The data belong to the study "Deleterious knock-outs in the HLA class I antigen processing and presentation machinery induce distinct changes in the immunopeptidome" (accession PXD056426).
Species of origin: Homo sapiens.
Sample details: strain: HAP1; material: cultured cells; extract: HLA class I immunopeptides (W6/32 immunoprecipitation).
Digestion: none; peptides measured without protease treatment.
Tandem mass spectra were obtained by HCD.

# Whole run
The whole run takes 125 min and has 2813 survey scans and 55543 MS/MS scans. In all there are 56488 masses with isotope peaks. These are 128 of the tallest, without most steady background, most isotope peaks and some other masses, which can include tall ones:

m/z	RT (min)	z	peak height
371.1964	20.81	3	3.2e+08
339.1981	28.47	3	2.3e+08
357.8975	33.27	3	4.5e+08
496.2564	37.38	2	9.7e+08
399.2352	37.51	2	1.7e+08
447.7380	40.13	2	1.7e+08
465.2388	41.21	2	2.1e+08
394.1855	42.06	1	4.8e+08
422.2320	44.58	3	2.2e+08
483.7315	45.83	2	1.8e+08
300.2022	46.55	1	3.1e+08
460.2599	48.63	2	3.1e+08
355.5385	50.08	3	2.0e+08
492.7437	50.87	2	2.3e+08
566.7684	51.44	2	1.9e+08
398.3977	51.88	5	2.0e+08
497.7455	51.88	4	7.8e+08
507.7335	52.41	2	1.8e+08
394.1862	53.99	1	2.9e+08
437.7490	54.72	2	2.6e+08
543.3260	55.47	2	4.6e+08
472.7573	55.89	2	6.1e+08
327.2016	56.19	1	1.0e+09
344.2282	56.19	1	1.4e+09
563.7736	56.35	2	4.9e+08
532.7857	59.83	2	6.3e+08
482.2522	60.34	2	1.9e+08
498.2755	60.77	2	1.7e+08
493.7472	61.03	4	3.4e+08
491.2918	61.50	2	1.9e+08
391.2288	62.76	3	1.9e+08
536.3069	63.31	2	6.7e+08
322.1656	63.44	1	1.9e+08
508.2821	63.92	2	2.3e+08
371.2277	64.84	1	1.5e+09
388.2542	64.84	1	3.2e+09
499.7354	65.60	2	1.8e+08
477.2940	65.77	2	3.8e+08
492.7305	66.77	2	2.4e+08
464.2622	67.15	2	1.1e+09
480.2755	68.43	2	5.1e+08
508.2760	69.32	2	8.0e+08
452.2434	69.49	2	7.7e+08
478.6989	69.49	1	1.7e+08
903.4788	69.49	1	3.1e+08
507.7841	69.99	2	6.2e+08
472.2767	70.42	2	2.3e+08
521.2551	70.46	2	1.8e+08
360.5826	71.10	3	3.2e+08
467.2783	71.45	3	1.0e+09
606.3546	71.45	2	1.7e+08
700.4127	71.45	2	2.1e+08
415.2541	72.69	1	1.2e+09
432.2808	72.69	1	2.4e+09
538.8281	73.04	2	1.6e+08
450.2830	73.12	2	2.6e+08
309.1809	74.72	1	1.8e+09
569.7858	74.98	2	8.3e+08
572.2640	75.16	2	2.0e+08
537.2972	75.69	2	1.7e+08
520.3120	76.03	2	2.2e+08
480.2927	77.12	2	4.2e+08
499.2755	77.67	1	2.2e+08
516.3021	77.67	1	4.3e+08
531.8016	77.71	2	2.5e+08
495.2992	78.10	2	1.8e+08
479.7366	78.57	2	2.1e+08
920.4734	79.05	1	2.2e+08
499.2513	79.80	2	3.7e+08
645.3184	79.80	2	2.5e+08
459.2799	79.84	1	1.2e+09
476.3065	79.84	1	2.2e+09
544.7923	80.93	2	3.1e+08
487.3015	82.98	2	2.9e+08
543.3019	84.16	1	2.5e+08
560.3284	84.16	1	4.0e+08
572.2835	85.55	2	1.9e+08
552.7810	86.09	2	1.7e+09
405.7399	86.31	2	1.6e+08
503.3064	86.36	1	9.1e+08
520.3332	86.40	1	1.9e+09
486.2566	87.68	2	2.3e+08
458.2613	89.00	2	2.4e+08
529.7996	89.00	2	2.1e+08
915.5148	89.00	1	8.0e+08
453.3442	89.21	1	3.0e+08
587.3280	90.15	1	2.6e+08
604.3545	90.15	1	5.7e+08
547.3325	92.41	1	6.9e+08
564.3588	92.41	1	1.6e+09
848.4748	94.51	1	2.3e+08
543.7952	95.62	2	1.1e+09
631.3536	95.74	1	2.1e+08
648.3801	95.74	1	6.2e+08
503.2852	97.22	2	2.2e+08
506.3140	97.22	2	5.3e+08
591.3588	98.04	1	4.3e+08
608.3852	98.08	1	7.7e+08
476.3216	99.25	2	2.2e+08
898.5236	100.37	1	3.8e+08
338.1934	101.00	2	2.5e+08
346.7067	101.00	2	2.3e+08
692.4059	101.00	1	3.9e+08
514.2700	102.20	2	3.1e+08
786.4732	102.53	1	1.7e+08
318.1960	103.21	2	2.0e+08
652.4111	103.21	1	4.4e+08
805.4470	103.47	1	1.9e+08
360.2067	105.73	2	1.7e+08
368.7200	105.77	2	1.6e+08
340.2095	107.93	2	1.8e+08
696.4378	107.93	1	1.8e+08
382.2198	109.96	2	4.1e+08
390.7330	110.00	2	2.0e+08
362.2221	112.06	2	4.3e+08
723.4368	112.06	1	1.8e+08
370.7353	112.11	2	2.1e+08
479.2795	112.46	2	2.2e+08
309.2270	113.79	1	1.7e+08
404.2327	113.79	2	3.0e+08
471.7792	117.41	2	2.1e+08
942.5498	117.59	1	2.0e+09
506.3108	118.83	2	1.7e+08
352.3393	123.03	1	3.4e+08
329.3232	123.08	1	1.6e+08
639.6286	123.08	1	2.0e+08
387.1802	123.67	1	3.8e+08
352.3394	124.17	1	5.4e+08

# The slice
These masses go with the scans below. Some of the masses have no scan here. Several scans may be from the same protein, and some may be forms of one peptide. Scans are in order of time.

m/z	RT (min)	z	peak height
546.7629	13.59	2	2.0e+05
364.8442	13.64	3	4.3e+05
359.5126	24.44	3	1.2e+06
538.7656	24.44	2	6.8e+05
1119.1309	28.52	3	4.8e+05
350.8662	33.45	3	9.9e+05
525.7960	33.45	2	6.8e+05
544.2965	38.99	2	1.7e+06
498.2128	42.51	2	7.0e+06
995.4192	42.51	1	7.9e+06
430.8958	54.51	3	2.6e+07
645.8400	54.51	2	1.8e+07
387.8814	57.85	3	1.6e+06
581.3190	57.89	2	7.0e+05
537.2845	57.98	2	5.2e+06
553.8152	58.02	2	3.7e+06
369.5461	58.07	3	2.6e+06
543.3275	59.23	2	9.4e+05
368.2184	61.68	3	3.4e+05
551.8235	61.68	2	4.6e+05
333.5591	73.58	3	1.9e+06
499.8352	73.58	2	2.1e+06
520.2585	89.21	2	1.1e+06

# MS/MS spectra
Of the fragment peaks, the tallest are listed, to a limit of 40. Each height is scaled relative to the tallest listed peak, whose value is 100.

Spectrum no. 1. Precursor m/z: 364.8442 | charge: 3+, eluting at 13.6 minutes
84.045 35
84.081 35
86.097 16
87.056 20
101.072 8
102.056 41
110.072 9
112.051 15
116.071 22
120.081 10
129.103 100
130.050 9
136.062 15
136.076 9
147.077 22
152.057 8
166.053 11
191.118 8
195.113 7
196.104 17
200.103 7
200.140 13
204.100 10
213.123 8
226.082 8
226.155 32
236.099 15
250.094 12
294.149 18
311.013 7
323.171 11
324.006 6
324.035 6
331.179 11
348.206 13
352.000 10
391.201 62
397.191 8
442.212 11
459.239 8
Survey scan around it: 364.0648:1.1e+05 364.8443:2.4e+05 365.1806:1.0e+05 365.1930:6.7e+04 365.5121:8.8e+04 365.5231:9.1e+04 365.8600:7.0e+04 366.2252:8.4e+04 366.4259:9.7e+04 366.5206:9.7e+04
Possible peptides:
- KMAQENPKM[+15.9949] [almost certain]
Protein: Transcription factor SOX-21 (SOX21, Q9Y651) (or a close relative)
Peak annotations:
84.045 35 E-H2O immonium
84.081 35 K-NH3 immonium
86.097 16 ?
87.056 20 N immonium
101.072 8 Q immonium
102.056 41 E immonium
110.072 9 ?
112.051 15 ?
116.071 22 ?
120.081 10 ?
129.103 100 ?
130.050 9 ?
136.062 15 ?
136.076 9 ?
147.077 22 ?
152.057 8 ?
166.053 11 y1
191.118 8 ?
195.113 7 ?
196.104 17 y3++
200.103 7 ?
200.140 13 ?
204.100 10 ?
213.123 8 ?
226.082 8 ?
226.155 32 ?
236.099 15 ?
250.094 12 ?
294.149 18 y2
311.013 7 ?
323.171 11 ?
324.006 6 ?
324.035 6 ?
331.179 11 b3
348.206 13 ?
352.000 10 ?
391.201 62 y3
397.191 8 ?
442.212 11 b4-NH3
459.239 8 b4

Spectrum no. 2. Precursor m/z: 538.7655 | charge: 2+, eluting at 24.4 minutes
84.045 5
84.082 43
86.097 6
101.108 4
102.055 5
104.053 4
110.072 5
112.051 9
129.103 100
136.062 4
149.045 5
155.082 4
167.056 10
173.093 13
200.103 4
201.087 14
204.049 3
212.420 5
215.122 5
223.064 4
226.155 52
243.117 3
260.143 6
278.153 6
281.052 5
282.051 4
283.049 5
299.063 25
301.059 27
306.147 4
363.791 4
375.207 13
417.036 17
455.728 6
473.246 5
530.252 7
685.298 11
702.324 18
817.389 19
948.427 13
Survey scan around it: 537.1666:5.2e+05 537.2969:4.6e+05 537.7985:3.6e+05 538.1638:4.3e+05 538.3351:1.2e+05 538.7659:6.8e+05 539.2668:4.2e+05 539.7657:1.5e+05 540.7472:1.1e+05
Possible peptides:
- KMAQENPKM [almost certain]
Protein: Transcription factor SOX-21 (SOX21, Q9Y651) (or a close relative)
Peak annotations:
84.045 5 E-H2O immonium
84.082 43 K-NH3 immonium
86.097 6 ?
101.108 4 a1
102.055 5 E immonium
104.053 4 M immonium
110.072 5 ?
112.051 9 ?
129.103 100 ?
136.062 4 ?
149.045 5 ?
155.082 4 ?
167.056 10 ?
173.093 13 ?
200.103 4 ?
201.087 14 ?
204.049 3 ?
212.420 5 ?
215.122 5 ?
223.064 4 ?
226.155 52 ?
243.117 3 b2-NH3
260.143 6 b2
278.153 6 y2
281.052 5 ?
282.051 4 ?
283.049 5 ?
299.063 25 ?
301.059 27 ?
306.147 4 ?
363.791 4 ?
375.207 13 y3
417.036 17 ?
455.728 6 b8-NH3++
473.246 5 ?
530.252 7 prec-NH3++
685.298 11 b6-NH3
702.324 18 b6
817.389 19 y7
948.427 13 y8

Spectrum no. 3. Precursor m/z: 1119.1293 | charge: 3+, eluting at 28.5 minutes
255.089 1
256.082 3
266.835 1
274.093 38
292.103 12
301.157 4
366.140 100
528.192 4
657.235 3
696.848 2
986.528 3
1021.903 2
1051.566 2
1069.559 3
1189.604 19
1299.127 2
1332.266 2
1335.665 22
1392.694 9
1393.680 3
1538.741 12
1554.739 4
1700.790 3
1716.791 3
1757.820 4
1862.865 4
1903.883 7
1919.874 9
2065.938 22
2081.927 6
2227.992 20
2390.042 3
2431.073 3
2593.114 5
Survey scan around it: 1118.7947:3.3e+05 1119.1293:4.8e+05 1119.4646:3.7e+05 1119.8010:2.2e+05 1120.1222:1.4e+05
Possible peptides: no peptide assigned

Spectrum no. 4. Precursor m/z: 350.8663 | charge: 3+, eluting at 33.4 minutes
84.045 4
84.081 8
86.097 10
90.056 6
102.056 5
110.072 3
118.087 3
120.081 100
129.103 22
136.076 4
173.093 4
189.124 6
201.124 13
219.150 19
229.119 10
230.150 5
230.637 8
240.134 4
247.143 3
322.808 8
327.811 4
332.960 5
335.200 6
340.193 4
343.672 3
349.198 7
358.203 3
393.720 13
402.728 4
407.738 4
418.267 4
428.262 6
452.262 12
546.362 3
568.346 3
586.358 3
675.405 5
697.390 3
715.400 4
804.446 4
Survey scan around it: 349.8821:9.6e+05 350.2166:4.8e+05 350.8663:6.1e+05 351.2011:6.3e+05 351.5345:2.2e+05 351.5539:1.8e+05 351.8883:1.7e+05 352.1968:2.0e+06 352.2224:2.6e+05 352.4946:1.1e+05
Possible peptides:
- FVEEKTKVA [almost certain]
Protein: SUMO-activating enzyme subunit 1 (SAE1, Q9UBE0)
Peak annotations:
84.045 4 E-H2O immonium
84.081 8 K-NH3 immonium
86.097 10 ?
90.056 6 y1
102.056 5 E immonium
110.072 3 ?
118.087 3 ?
120.081 100 F immonium
129.103 22 ?
136.076 4 ?
173.093 4 ?
189.124 6 y2
201.124 13 y4-NH3++
219.150 19 a2
229.119 10 int(VE)
230.150 5 int(KT)
230.637 8 ?
240.134 4 ?
247.143 3 b2
322.808 8 ?
327.811 4 ?
332.960 5 ?
335.200 6 ?
340.193 4 ?
343.672 3 ?
349.198 7 ?
358.203 3 ?
393.720 13 y7-H2O++
402.728 4 y7++
407.738 4 ?
418.267 4 y4
428.262 6 ?
452.262 12 y8++
546.362 3 y5
568.346 3 ?
586.358 3 ?
675.405 5 y6
697.390 3 ?
715.400 4 ?
804.446 4 y7

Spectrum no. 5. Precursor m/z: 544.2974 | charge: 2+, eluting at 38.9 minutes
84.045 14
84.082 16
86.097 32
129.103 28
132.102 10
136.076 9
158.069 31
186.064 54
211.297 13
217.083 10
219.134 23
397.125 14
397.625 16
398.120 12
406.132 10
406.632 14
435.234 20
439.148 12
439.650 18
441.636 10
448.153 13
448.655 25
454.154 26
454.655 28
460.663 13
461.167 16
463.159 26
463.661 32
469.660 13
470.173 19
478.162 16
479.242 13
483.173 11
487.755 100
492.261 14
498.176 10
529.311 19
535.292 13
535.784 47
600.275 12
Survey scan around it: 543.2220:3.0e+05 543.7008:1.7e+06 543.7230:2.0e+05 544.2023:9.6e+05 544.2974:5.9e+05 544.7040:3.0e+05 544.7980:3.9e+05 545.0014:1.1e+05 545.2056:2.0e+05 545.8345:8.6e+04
Possible peptides:
- RAEENIRSL [about even]
- RAQEDISRL [less likely]
The fragments do not clearly separate these candidates.
Protein: Solute carrier family 12 member 7 (SLC12A7, Q9Y666), if the peptide is right
Peak annotations (top candidate):
84.045 14 E-H2O immonium
84.082 16 ?
86.097 32 L/I immonium
129.103 28 ?
132.102 10 y1
136.076 9 ?
158.069 31 ?
186.064 54 ?
211.297 13 ?
217.083 10 ?
219.134 23 y2
397.125 14 ?
397.625 16 ?
398.120 12 ?
406.132 10 ?
406.632 14 ?
435.234 20 b7++
439.148 12 ?
439.650 18 ?
441.636 10 ?
448.153 13 ?
448.655 25 ?
454.154 26 ?
454.655 28 ?
460.663 13 ?
461.167 16 ?
463.159 26 ?
463.661 32 ?
469.660 13 ?
470.173 19 ?
478.162 16 ?
479.242 13 ?
483.173 11 ?
487.755 100 ?
492.261 14 ?
498.176 10 ?
529.311 19 ?
535.292 13 prec-H2O++
535.784 47 prec-NH3++
600.275 12 b5

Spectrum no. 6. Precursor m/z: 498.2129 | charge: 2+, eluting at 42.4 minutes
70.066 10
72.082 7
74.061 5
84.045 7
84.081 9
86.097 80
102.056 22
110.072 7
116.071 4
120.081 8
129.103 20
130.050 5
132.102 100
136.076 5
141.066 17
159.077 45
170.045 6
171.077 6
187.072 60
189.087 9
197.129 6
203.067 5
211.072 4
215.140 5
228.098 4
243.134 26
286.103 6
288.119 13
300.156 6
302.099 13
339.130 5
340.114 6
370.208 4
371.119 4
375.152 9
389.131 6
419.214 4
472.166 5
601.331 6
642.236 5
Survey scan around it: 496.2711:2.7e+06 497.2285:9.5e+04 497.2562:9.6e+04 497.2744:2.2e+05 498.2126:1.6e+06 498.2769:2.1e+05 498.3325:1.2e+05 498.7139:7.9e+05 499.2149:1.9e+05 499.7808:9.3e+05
Possible peptides:
- GEDSTSTGEL [almost certain]
Protein: DNA replication licensing factor MCM4 (MCM4, P33991)
Peak annotations:
70.066 10 ?
72.082 7 ?
74.061 5 T immonium
84.045 7 E-H2O immonium
84.081 9 ?
86.097 80 L/I immonium
102.056 22 E immonium
110.072 7 ?
116.071 4 ?
120.081 8 ?
129.103 20 ?
130.050 5 ?
132.102 100 y1
136.076 5 ?
141.066 17 ?
159.077 45 a2
170.045 6 ?
171.077 6 int(ST-H2O)
187.072 60 b2
189.087 9 int(ST)
197.129 6 ?
203.067 5 int(DS)
211.072 4 ?
215.140 5 ?
228.098 4 ?
243.134 26 y2-H2O
286.103 6 ?
288.119 13 int(TGE)
300.156 6 y3-H2O
302.099 13 b3
339.130 5 ?
340.114 6 ?
370.208 4 ?
371.119 4 b4-H2O
375.152 9 int(STGE)
389.131 6 b4
419.214 4 y4
472.166 5 b5-H2O
601.331 6 ?
642.236 5 ?

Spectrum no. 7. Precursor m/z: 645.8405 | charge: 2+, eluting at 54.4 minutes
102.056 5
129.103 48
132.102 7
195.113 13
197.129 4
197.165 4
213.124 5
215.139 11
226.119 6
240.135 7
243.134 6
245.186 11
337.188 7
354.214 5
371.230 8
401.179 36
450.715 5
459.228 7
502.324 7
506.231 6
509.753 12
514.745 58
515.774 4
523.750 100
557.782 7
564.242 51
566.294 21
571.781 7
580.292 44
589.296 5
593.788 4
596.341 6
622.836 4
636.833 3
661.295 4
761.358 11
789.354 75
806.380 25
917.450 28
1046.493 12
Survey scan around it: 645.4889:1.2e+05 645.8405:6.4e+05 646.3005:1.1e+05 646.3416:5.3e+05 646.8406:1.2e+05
Possible peptides:
- REDYPQKEIL [almost certain]
Protein: Beta-citrylglutamate synthase B (RIMKLB, Q9ULI2)
Peak annotations:
102.056 5 E immonium
129.103 48 ?
132.102 7 y1
195.113 13 ?
197.129 4 ?
197.165 4 ?
213.124 5 ?
215.139 11 int(EI-CO)
226.119 6 int(PQ)
240.135 7 ?
243.134 6 int(EI)
245.186 11 y2
337.188 7 ?
354.214 5 int(PQK)
371.230 8 int(KEI)
401.179 36 b3
450.715 5 b7-NH3++
459.228 7 b7++
502.324 7 y4
506.231 6 ?
509.753 12 ?
514.745 58 b8-H2O++
515.774 4 ?
523.750 100 b8++
557.782 7 ?
564.242 51 b4
566.294 21 ?
571.781 7 b9-NH3++
580.292 44 b9++
589.296 5 ?
593.788 4 ?
596.341 6 int(PQKEI)
622.836 4 ?
636.833 3 prec-H2O++
661.295 4 b5
761.358 11 a6
789.354 75 b6
806.380 25 ?
917.450 28 b7
1046.493 12 b8

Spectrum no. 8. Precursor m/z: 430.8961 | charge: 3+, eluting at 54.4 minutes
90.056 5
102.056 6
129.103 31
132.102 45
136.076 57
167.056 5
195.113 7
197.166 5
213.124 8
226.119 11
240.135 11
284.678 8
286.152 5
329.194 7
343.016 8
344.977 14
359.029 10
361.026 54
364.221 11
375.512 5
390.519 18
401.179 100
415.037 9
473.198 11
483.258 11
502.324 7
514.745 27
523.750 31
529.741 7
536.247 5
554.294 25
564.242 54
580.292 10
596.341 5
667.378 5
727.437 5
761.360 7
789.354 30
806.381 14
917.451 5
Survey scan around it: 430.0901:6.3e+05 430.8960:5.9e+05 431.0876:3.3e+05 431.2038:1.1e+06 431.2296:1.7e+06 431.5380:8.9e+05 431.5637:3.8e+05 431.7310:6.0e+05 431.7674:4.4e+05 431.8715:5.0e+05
Same neutral mass as scan 7, at another charge and at about the same time. Recurring here: scan 7's b3, b4, b6, b7, b8++, b9++, y1 and y4.
Possible peptides:
- REDYPQKEIL [almost certain]
Protein: Beta-citrylglutamate synthase B (RIMKLB, Q9ULI2)
Peak annotations:
90.056 5 ?
102.056 6 E immonium
129.103 31 ?
132.102 45 y1
136.076 57 Y immonium
167.056 5 ?
195.113 7 ?
197.166 5 ?
213.124 8 ?
226.119 11 int(PQ)
240.135 11 ?
284.678 8 ?
286.152 5 b2
329.194 7 ?
343.016 8 ?
344.977 14 ?
359.029 10 ?
361.026 54 ?
364.221 11 y6++
375.512 5 ?
390.519 18 ?
401.179 100 b3
415.037 9 ?
473.198 11 ?
483.258 11 int(PQKE)
502.324 7 y4
514.745 27 b8-H2O++
523.750 31 b8++
529.741 7 ?
536.247 5 a4
554.294 25 ?
564.242 54 b4
580.292 10 b9++
596.341 5 int(PQKEI)
667.378 5 ?
727.437 5 y6
761.360 7 a6
789.354 30 b6
806.381 14 ?
917.451 5 b7

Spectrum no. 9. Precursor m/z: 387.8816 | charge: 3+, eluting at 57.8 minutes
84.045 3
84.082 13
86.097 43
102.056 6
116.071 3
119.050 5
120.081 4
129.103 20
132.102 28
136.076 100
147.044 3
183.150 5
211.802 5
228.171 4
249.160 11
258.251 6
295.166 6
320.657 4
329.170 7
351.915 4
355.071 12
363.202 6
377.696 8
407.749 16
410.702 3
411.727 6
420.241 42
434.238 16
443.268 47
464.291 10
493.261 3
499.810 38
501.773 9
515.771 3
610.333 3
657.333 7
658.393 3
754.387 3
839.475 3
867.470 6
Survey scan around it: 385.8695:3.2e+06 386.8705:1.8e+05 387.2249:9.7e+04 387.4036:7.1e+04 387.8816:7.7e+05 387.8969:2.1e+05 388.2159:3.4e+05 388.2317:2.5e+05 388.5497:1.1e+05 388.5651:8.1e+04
Possible peptides:
- KEQRDPIYL [almost certain]
Protein: Disks large homolog 5 (DLG5, Q8TDM6)
Peak annotations:
84.045 3 E-H2O immonium
84.082 13 K-NH3 immonium
86.097 43 L/I immonium
102.056 6 E immonium
116.071 3 ?
119.050 5 ?
120.081 4 ?
129.103 20 ?
132.102 28 y1
136.076 100 Y immonium
147.044 3 ?
183.150 5 ?
211.802 5 ?
228.171 4 ?
249.160 11 ?
258.251 6 ?
295.166 6 y2
320.657 4 b5-NH3++
329.170 7 b5++
351.915 4 ?
355.071 12 ?
363.202 6 ?
377.696 8 b6++
407.749 16 ?
410.702 3 ?
411.727 6 ?
420.241 42 ?
434.238 16 b7++
443.268 47 ?
464.291 10 ?
493.261 3 ?
499.810 38 ?
501.773 9 ?
515.771 3 b8++
610.333 3 ?
657.333 7 b5
658.393 3 ?
754.387 3 b6
839.475 3 a7
867.470 6 b7

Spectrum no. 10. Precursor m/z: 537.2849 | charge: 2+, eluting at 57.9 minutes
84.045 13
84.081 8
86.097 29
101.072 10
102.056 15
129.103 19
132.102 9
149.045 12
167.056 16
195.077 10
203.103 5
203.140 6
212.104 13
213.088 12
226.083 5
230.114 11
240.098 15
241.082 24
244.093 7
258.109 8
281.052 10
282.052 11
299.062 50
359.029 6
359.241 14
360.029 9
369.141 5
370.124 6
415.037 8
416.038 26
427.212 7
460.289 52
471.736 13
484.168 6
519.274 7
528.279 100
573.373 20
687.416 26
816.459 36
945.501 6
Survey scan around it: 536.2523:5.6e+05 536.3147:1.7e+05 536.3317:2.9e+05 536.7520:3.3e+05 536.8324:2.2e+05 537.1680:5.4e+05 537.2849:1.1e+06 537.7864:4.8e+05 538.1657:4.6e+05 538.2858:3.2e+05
Possible peptides:
- QEENITRAL [almost certain]
Protein: DNA-directed RNA polymerases I, II, and III subunit RPABC1 (POLR2E, P19388)
Peak annotations:
84.045 13 E-H2O immonium
84.081 8 ?
86.097 29 L/I immonium
101.072 10 a1
102.056 15 E immonium
129.103 19 ?
132.102 9 y1
149.045 12 ?
167.056 16 ?
195.077 10 ?
203.103 5 ?
203.140 6 y2
212.104 13 ?
213.088 12 ?
226.083 5 int(EN-H2O)
230.114 11 a2
240.098 15 b2-H2O
241.082 24 b2-NH3
244.093 7 int(EN)
258.109 8 b2
281.052 10 ?
282.052 11 ?
299.062 50 ?
359.029 6 ?
359.241 14 y3
360.029 9 ?
369.141 5 b3-H2O
370.124 6 b3-NH3
415.037 8 ?
416.038 26 ?
427.212 7 b7-H2O++
460.289 52 y4
471.736 13 b8++
484.168 6 b4-NH3
519.274 7 ?
528.279 100 prec-H2O++
573.373 20 y5
687.416 26 y6
816.459 36 y7
945.501 6 y8

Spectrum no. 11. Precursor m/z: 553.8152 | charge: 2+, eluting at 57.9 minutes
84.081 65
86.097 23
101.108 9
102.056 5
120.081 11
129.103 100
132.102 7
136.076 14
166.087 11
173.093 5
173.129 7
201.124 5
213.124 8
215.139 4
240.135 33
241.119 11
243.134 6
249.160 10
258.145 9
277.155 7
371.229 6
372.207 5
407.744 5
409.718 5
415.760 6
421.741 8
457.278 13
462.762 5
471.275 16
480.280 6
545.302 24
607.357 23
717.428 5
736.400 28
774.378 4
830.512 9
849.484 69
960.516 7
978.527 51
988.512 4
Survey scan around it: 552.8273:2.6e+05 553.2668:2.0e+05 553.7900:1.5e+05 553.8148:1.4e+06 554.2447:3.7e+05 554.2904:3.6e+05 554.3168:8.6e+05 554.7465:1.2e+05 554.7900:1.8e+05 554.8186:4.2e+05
Possible peptides:
- KEIESRVVF [almost certain]
Protein: Protein phosphatase Slingshot homolog 2 (SSH2, Q76I76)
Peak annotations:
84.081 65 K-NH3 immonium
86.097 23 L/I immonium
101.108 9 a1
102.056 5 E immonium
120.081 11 F immonium
129.103 100 ?
132.102 7 ?
136.076 14 ?
166.087 11 y1
173.093 5 ?
173.129 7 ?
201.124 5 ?
213.124 8 ?
215.139 4 int(EI-CO)
240.135 33 b2-H2O
241.119 11 b2-NH3
243.134 6 int(EI)
249.160 10 ?
258.145 9 b2
277.155 7 ?
371.229 6 b3
372.207 5 b6++
407.744 5 ?
409.718 5 ?
415.760 6 ?
421.741 8 b7++
457.278 13 ?
462.762 5 b8-NH3++
471.275 16 b8++
480.280 6 ?
545.302 24 prec-NH3++
607.357 23 y5
717.428 5 ?
736.400 28 y6
774.378 4 ?
830.512 9 ?
849.484 69 y7
960.516 7 y8-H2O
978.527 51 y8
988.512 4 ?

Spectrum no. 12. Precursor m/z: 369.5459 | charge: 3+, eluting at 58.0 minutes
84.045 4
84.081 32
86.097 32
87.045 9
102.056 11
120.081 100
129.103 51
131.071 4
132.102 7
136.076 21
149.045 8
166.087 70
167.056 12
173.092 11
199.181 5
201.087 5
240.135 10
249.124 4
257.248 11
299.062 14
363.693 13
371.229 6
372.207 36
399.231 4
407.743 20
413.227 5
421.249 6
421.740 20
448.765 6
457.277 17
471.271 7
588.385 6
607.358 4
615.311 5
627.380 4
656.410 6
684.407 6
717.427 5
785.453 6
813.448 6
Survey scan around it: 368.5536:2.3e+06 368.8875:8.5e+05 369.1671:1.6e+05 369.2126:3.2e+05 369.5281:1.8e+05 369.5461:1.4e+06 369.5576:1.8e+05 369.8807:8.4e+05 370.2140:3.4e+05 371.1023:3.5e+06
The same neutral mass as scan 11, at another charge and at about the same time. Shared peaks include that scan's b3, b6++, b7++, b8++, y1 and y5.
Possible peptides:
- KEIESRVVF [almost certain]
Protein: Protein phosphatase Slingshot homolog 2 (SSH2, Q76I76)
Peak annotations:
84.045 4 E-H2O immonium
84.081 32 K-NH3 immonium
86.097 32 L/I immonium
87.045 9 ?
102.056 11 E immonium
120.081 100 F immonium
129.103 51 ?
131.071 4 ?
132.102 7 ?
136.076 21 ?
149.045 8 ?
166.087 70 y1
167.056 12 ?
173.092 11 ?
199.181 5 ?
201.087 5 ?
240.135 10 b2-H2O
249.124 4 ?
257.248 11 ?
299.062 14 ?
363.693 13 b6-NH3++
371.229 6 b3
372.207 36 b6++
399.231 4 ?
407.743 20 ?
413.227 5 b7-NH3++
421.249 6 ?
421.740 20 b7++
448.765 6 ?
457.277 17 ?
471.271 7 b8++
588.385 6 ?
607.358 4 y5
615.311 5 ?
627.380 4 ?
656.410 6 ?
684.407 6 ?
717.427 5 ?
785.453 6 ?
813.448 6 ?

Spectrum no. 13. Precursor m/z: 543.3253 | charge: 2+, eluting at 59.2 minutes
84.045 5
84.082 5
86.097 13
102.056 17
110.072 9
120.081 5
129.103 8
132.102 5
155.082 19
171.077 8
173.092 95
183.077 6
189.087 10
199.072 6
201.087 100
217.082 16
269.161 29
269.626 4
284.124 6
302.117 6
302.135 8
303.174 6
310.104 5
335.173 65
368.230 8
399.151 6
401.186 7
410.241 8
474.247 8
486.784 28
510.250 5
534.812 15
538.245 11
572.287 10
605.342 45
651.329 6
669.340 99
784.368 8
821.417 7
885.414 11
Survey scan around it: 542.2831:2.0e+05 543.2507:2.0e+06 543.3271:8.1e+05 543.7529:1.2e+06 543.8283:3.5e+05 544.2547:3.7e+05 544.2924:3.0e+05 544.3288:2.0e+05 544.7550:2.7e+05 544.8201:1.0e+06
Possible peptides: no peptide assigned
Some peaks fit a peptide that may have been co-isolated: AETDPGM[+15.9949]VHL/2 at m/z 543.25, with y1 132.102, b2 201.087, y2 269.161, b3 302.135, y3 368.230, y5 572.287, y6 669.340, y7 784.368, y8 885.414

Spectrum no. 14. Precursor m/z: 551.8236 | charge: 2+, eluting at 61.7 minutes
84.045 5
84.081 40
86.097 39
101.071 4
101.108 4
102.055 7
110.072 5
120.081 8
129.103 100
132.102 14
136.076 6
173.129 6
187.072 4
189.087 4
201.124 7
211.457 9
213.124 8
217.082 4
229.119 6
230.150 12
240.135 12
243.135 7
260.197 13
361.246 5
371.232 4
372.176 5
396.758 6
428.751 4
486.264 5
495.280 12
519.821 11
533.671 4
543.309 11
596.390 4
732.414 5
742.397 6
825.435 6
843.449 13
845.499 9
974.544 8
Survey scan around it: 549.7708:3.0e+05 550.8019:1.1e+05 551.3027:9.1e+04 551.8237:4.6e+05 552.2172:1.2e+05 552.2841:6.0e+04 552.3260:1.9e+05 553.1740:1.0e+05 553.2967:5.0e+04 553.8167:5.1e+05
Possible peptides:
- KEIEELTKI [almost certain]
Protein: Transforming acidic coiled-coil-containing protein 2 (TACC2, O95359)
Peak annotations:
84.045 5 E-H2O immonium
84.081 40 K-NH3 immonium
86.097 39 L/I immonium
101.071 4 ?
101.108 4 a1
102.055 7 E immonium
110.072 5 ?
120.081 8 ?
129.103 100 ?
132.102 14 y1
136.076 6 ?
173.129 6 ?
187.072 4 ?
189.087 4 ?
201.124 7 ?
211.457 9 ?
213.124 8 ?
217.082 4 ?
229.119 6 ?
230.150 12 a2
240.135 12 b2-H2O
243.135 7 ?
260.197 13 y2
361.246 5 y3
371.232 4 b3
372.176 5 int(EIE)
396.758 6 ?
428.751 4 ?
486.264 5 ?
495.280 12 ?
519.821 11 ?
533.671 4 ?
543.309 11 prec-NH3++
596.390 4 ?
732.414 5 y6
742.397 6 b6
825.435 6 b7-H2O
843.449 13 b7
845.499 9 y7
974.544 8 y8

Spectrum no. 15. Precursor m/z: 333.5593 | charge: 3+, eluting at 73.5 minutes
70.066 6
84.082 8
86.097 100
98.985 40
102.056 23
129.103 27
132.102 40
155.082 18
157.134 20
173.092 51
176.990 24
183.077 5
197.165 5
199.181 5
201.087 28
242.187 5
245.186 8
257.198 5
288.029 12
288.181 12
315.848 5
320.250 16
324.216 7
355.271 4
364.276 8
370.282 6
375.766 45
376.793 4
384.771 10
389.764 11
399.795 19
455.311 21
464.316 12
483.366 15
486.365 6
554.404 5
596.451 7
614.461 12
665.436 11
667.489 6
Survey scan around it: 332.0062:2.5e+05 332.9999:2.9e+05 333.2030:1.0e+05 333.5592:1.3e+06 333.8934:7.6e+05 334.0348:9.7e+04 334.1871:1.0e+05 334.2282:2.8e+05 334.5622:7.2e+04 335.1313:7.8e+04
Possible peptides:
- AEALKKLIL [almost certain]
Protein: DNA replication licensing factor MCM4 (MCM4, P33991)
Peak annotations:
70.066 6 ?
84.082 8 K-NH3 immonium
86.097 100 L/I immonium
98.985 40 ?
102.056 23 E immonium
129.103 27 ?
132.102 40 y1
155.082 18 ?
157.134 20 ?
173.092 51 a2
176.990 24 ?
183.077 5 b2-H2O
197.165 5 ?
199.181 5 ?
201.087 28 b2
242.187 5 int(LK)
245.186 8 y2
257.198 5 int(KK)
288.029 12 ?
288.181 12 ?
315.848 5 ?
320.250 16 ?
324.216 7 ?
355.271 4 int(KLI)
364.276 8 y6++
370.282 6 int(LKK)
375.766 45 ?
376.793 4 ?
384.771 10 ?
389.764 11 ?
399.795 19 y7++
455.311 21 y8-H2O++
464.316 12 y8++
483.366 15 int(LKKL)
486.365 6 y4
554.404 5 ?
596.451 7 ?
614.461 12 y5
665.436 11 ?
667.489 6 ?

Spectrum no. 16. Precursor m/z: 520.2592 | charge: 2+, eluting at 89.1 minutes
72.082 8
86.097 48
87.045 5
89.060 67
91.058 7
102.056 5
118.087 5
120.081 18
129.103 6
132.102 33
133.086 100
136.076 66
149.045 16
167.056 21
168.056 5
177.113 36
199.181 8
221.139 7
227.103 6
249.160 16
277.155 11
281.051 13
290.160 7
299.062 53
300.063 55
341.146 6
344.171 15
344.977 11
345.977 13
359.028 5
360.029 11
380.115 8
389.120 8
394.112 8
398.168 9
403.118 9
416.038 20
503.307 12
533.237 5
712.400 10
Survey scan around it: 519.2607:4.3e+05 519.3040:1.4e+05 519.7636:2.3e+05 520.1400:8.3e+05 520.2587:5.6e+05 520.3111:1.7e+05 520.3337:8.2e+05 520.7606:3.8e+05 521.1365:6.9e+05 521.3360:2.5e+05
Possible peptides:
- YLAPENGYL [more likely than not]
Protein: U1 small nuclear ribonucleoprotein 70 kDa (SNRNP70, P08621), if the peptide is right
Peak annotations:
72.082 8 ?
86.097 48 L/I immonium
87.045 5 ?
89.060 67 ?
91.058 7 ?
102.056 5 E immonium
118.087 5 ?
120.081 18 ?
129.103 6 ?
132.102 33 y1
133.086 100 ?
136.076 66 Y immonium
149.045 16 ?
167.056 21 ?
168.056 5 ?
177.113 36 ?
199.181 8 ?
221.139 7 ?
227.103 6 ?
249.160 16 a2
277.155 11 b2
281.051 13 ?
290.160 7 ?
299.062 53 ?
300.063 55 ?
341.146 6 int(PEN)
344.171 15 ?
344.977 11 ?
345.977 13 ?
359.028 5 ?
360.029 11 ?
380.115 8 ?
389.120 8 ?
394.112 8 ?
398.168 9 int(PENG)
403.118 9 ?
416.038 20 ?
503.307 12 ?
533.237 5 ?
712.400 10 ?

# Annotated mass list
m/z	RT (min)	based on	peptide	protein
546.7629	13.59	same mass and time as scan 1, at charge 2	KMAQENPKM[+15.9949]	SOX21 (or a close relative)
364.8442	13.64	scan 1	KMAQENPKM[+15.9949]	SOX21 (or a close relative)
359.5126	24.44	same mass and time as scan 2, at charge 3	KMAQENPKM	SOX21 (or a close relative)
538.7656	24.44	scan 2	KMAQENPKM	SOX21 (or a close relative)
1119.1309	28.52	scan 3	unlabelled	-
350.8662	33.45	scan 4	FVEEKTKVA	SAE1
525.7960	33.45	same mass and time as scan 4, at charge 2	FVEEKTKVA	SAE1
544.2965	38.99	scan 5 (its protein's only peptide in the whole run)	RAEENIRSL (uncertain)	SLC12A7, if the peptide is right (rests on one peptide)
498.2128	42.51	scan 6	GEDSTSTGEL	MCM4
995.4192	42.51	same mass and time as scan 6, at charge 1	GEDSTSTGEL	MCM4
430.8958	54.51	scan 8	REDYPQKEIL	RIMKLB
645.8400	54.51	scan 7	REDYPQKEIL	RIMKLB
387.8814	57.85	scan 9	KEQRDPIYL	DLG5
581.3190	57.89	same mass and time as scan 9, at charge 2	KEQRDPIYL	DLG5
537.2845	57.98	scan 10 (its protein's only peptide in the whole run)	QEENITRAL	POLR2E (rests on one peptide)
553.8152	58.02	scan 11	KEIESRVVF	SSH2
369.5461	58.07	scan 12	KEIESRVVF	SSH2
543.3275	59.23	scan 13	unlabelled	-
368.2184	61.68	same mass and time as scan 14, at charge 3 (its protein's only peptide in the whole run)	KEIEELTKI	TACC2 (rests on one peptide)
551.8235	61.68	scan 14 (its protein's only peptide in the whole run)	KEIEELTKI	TACC2 (rests on one peptide)
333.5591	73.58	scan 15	AEALKKLIL	MCM4
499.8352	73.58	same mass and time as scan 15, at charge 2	AEALKKLIL	MCM4
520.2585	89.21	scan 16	YLAPENGYL (uncertain)	SNRNP70, if the peptide is right

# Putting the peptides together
- Scans 6 and 15: 2 peptides of DNA replication licensing factor MCM4 (MCM4, P33991). These scans cover residues 39-48 and 802-810 of its 863 residues.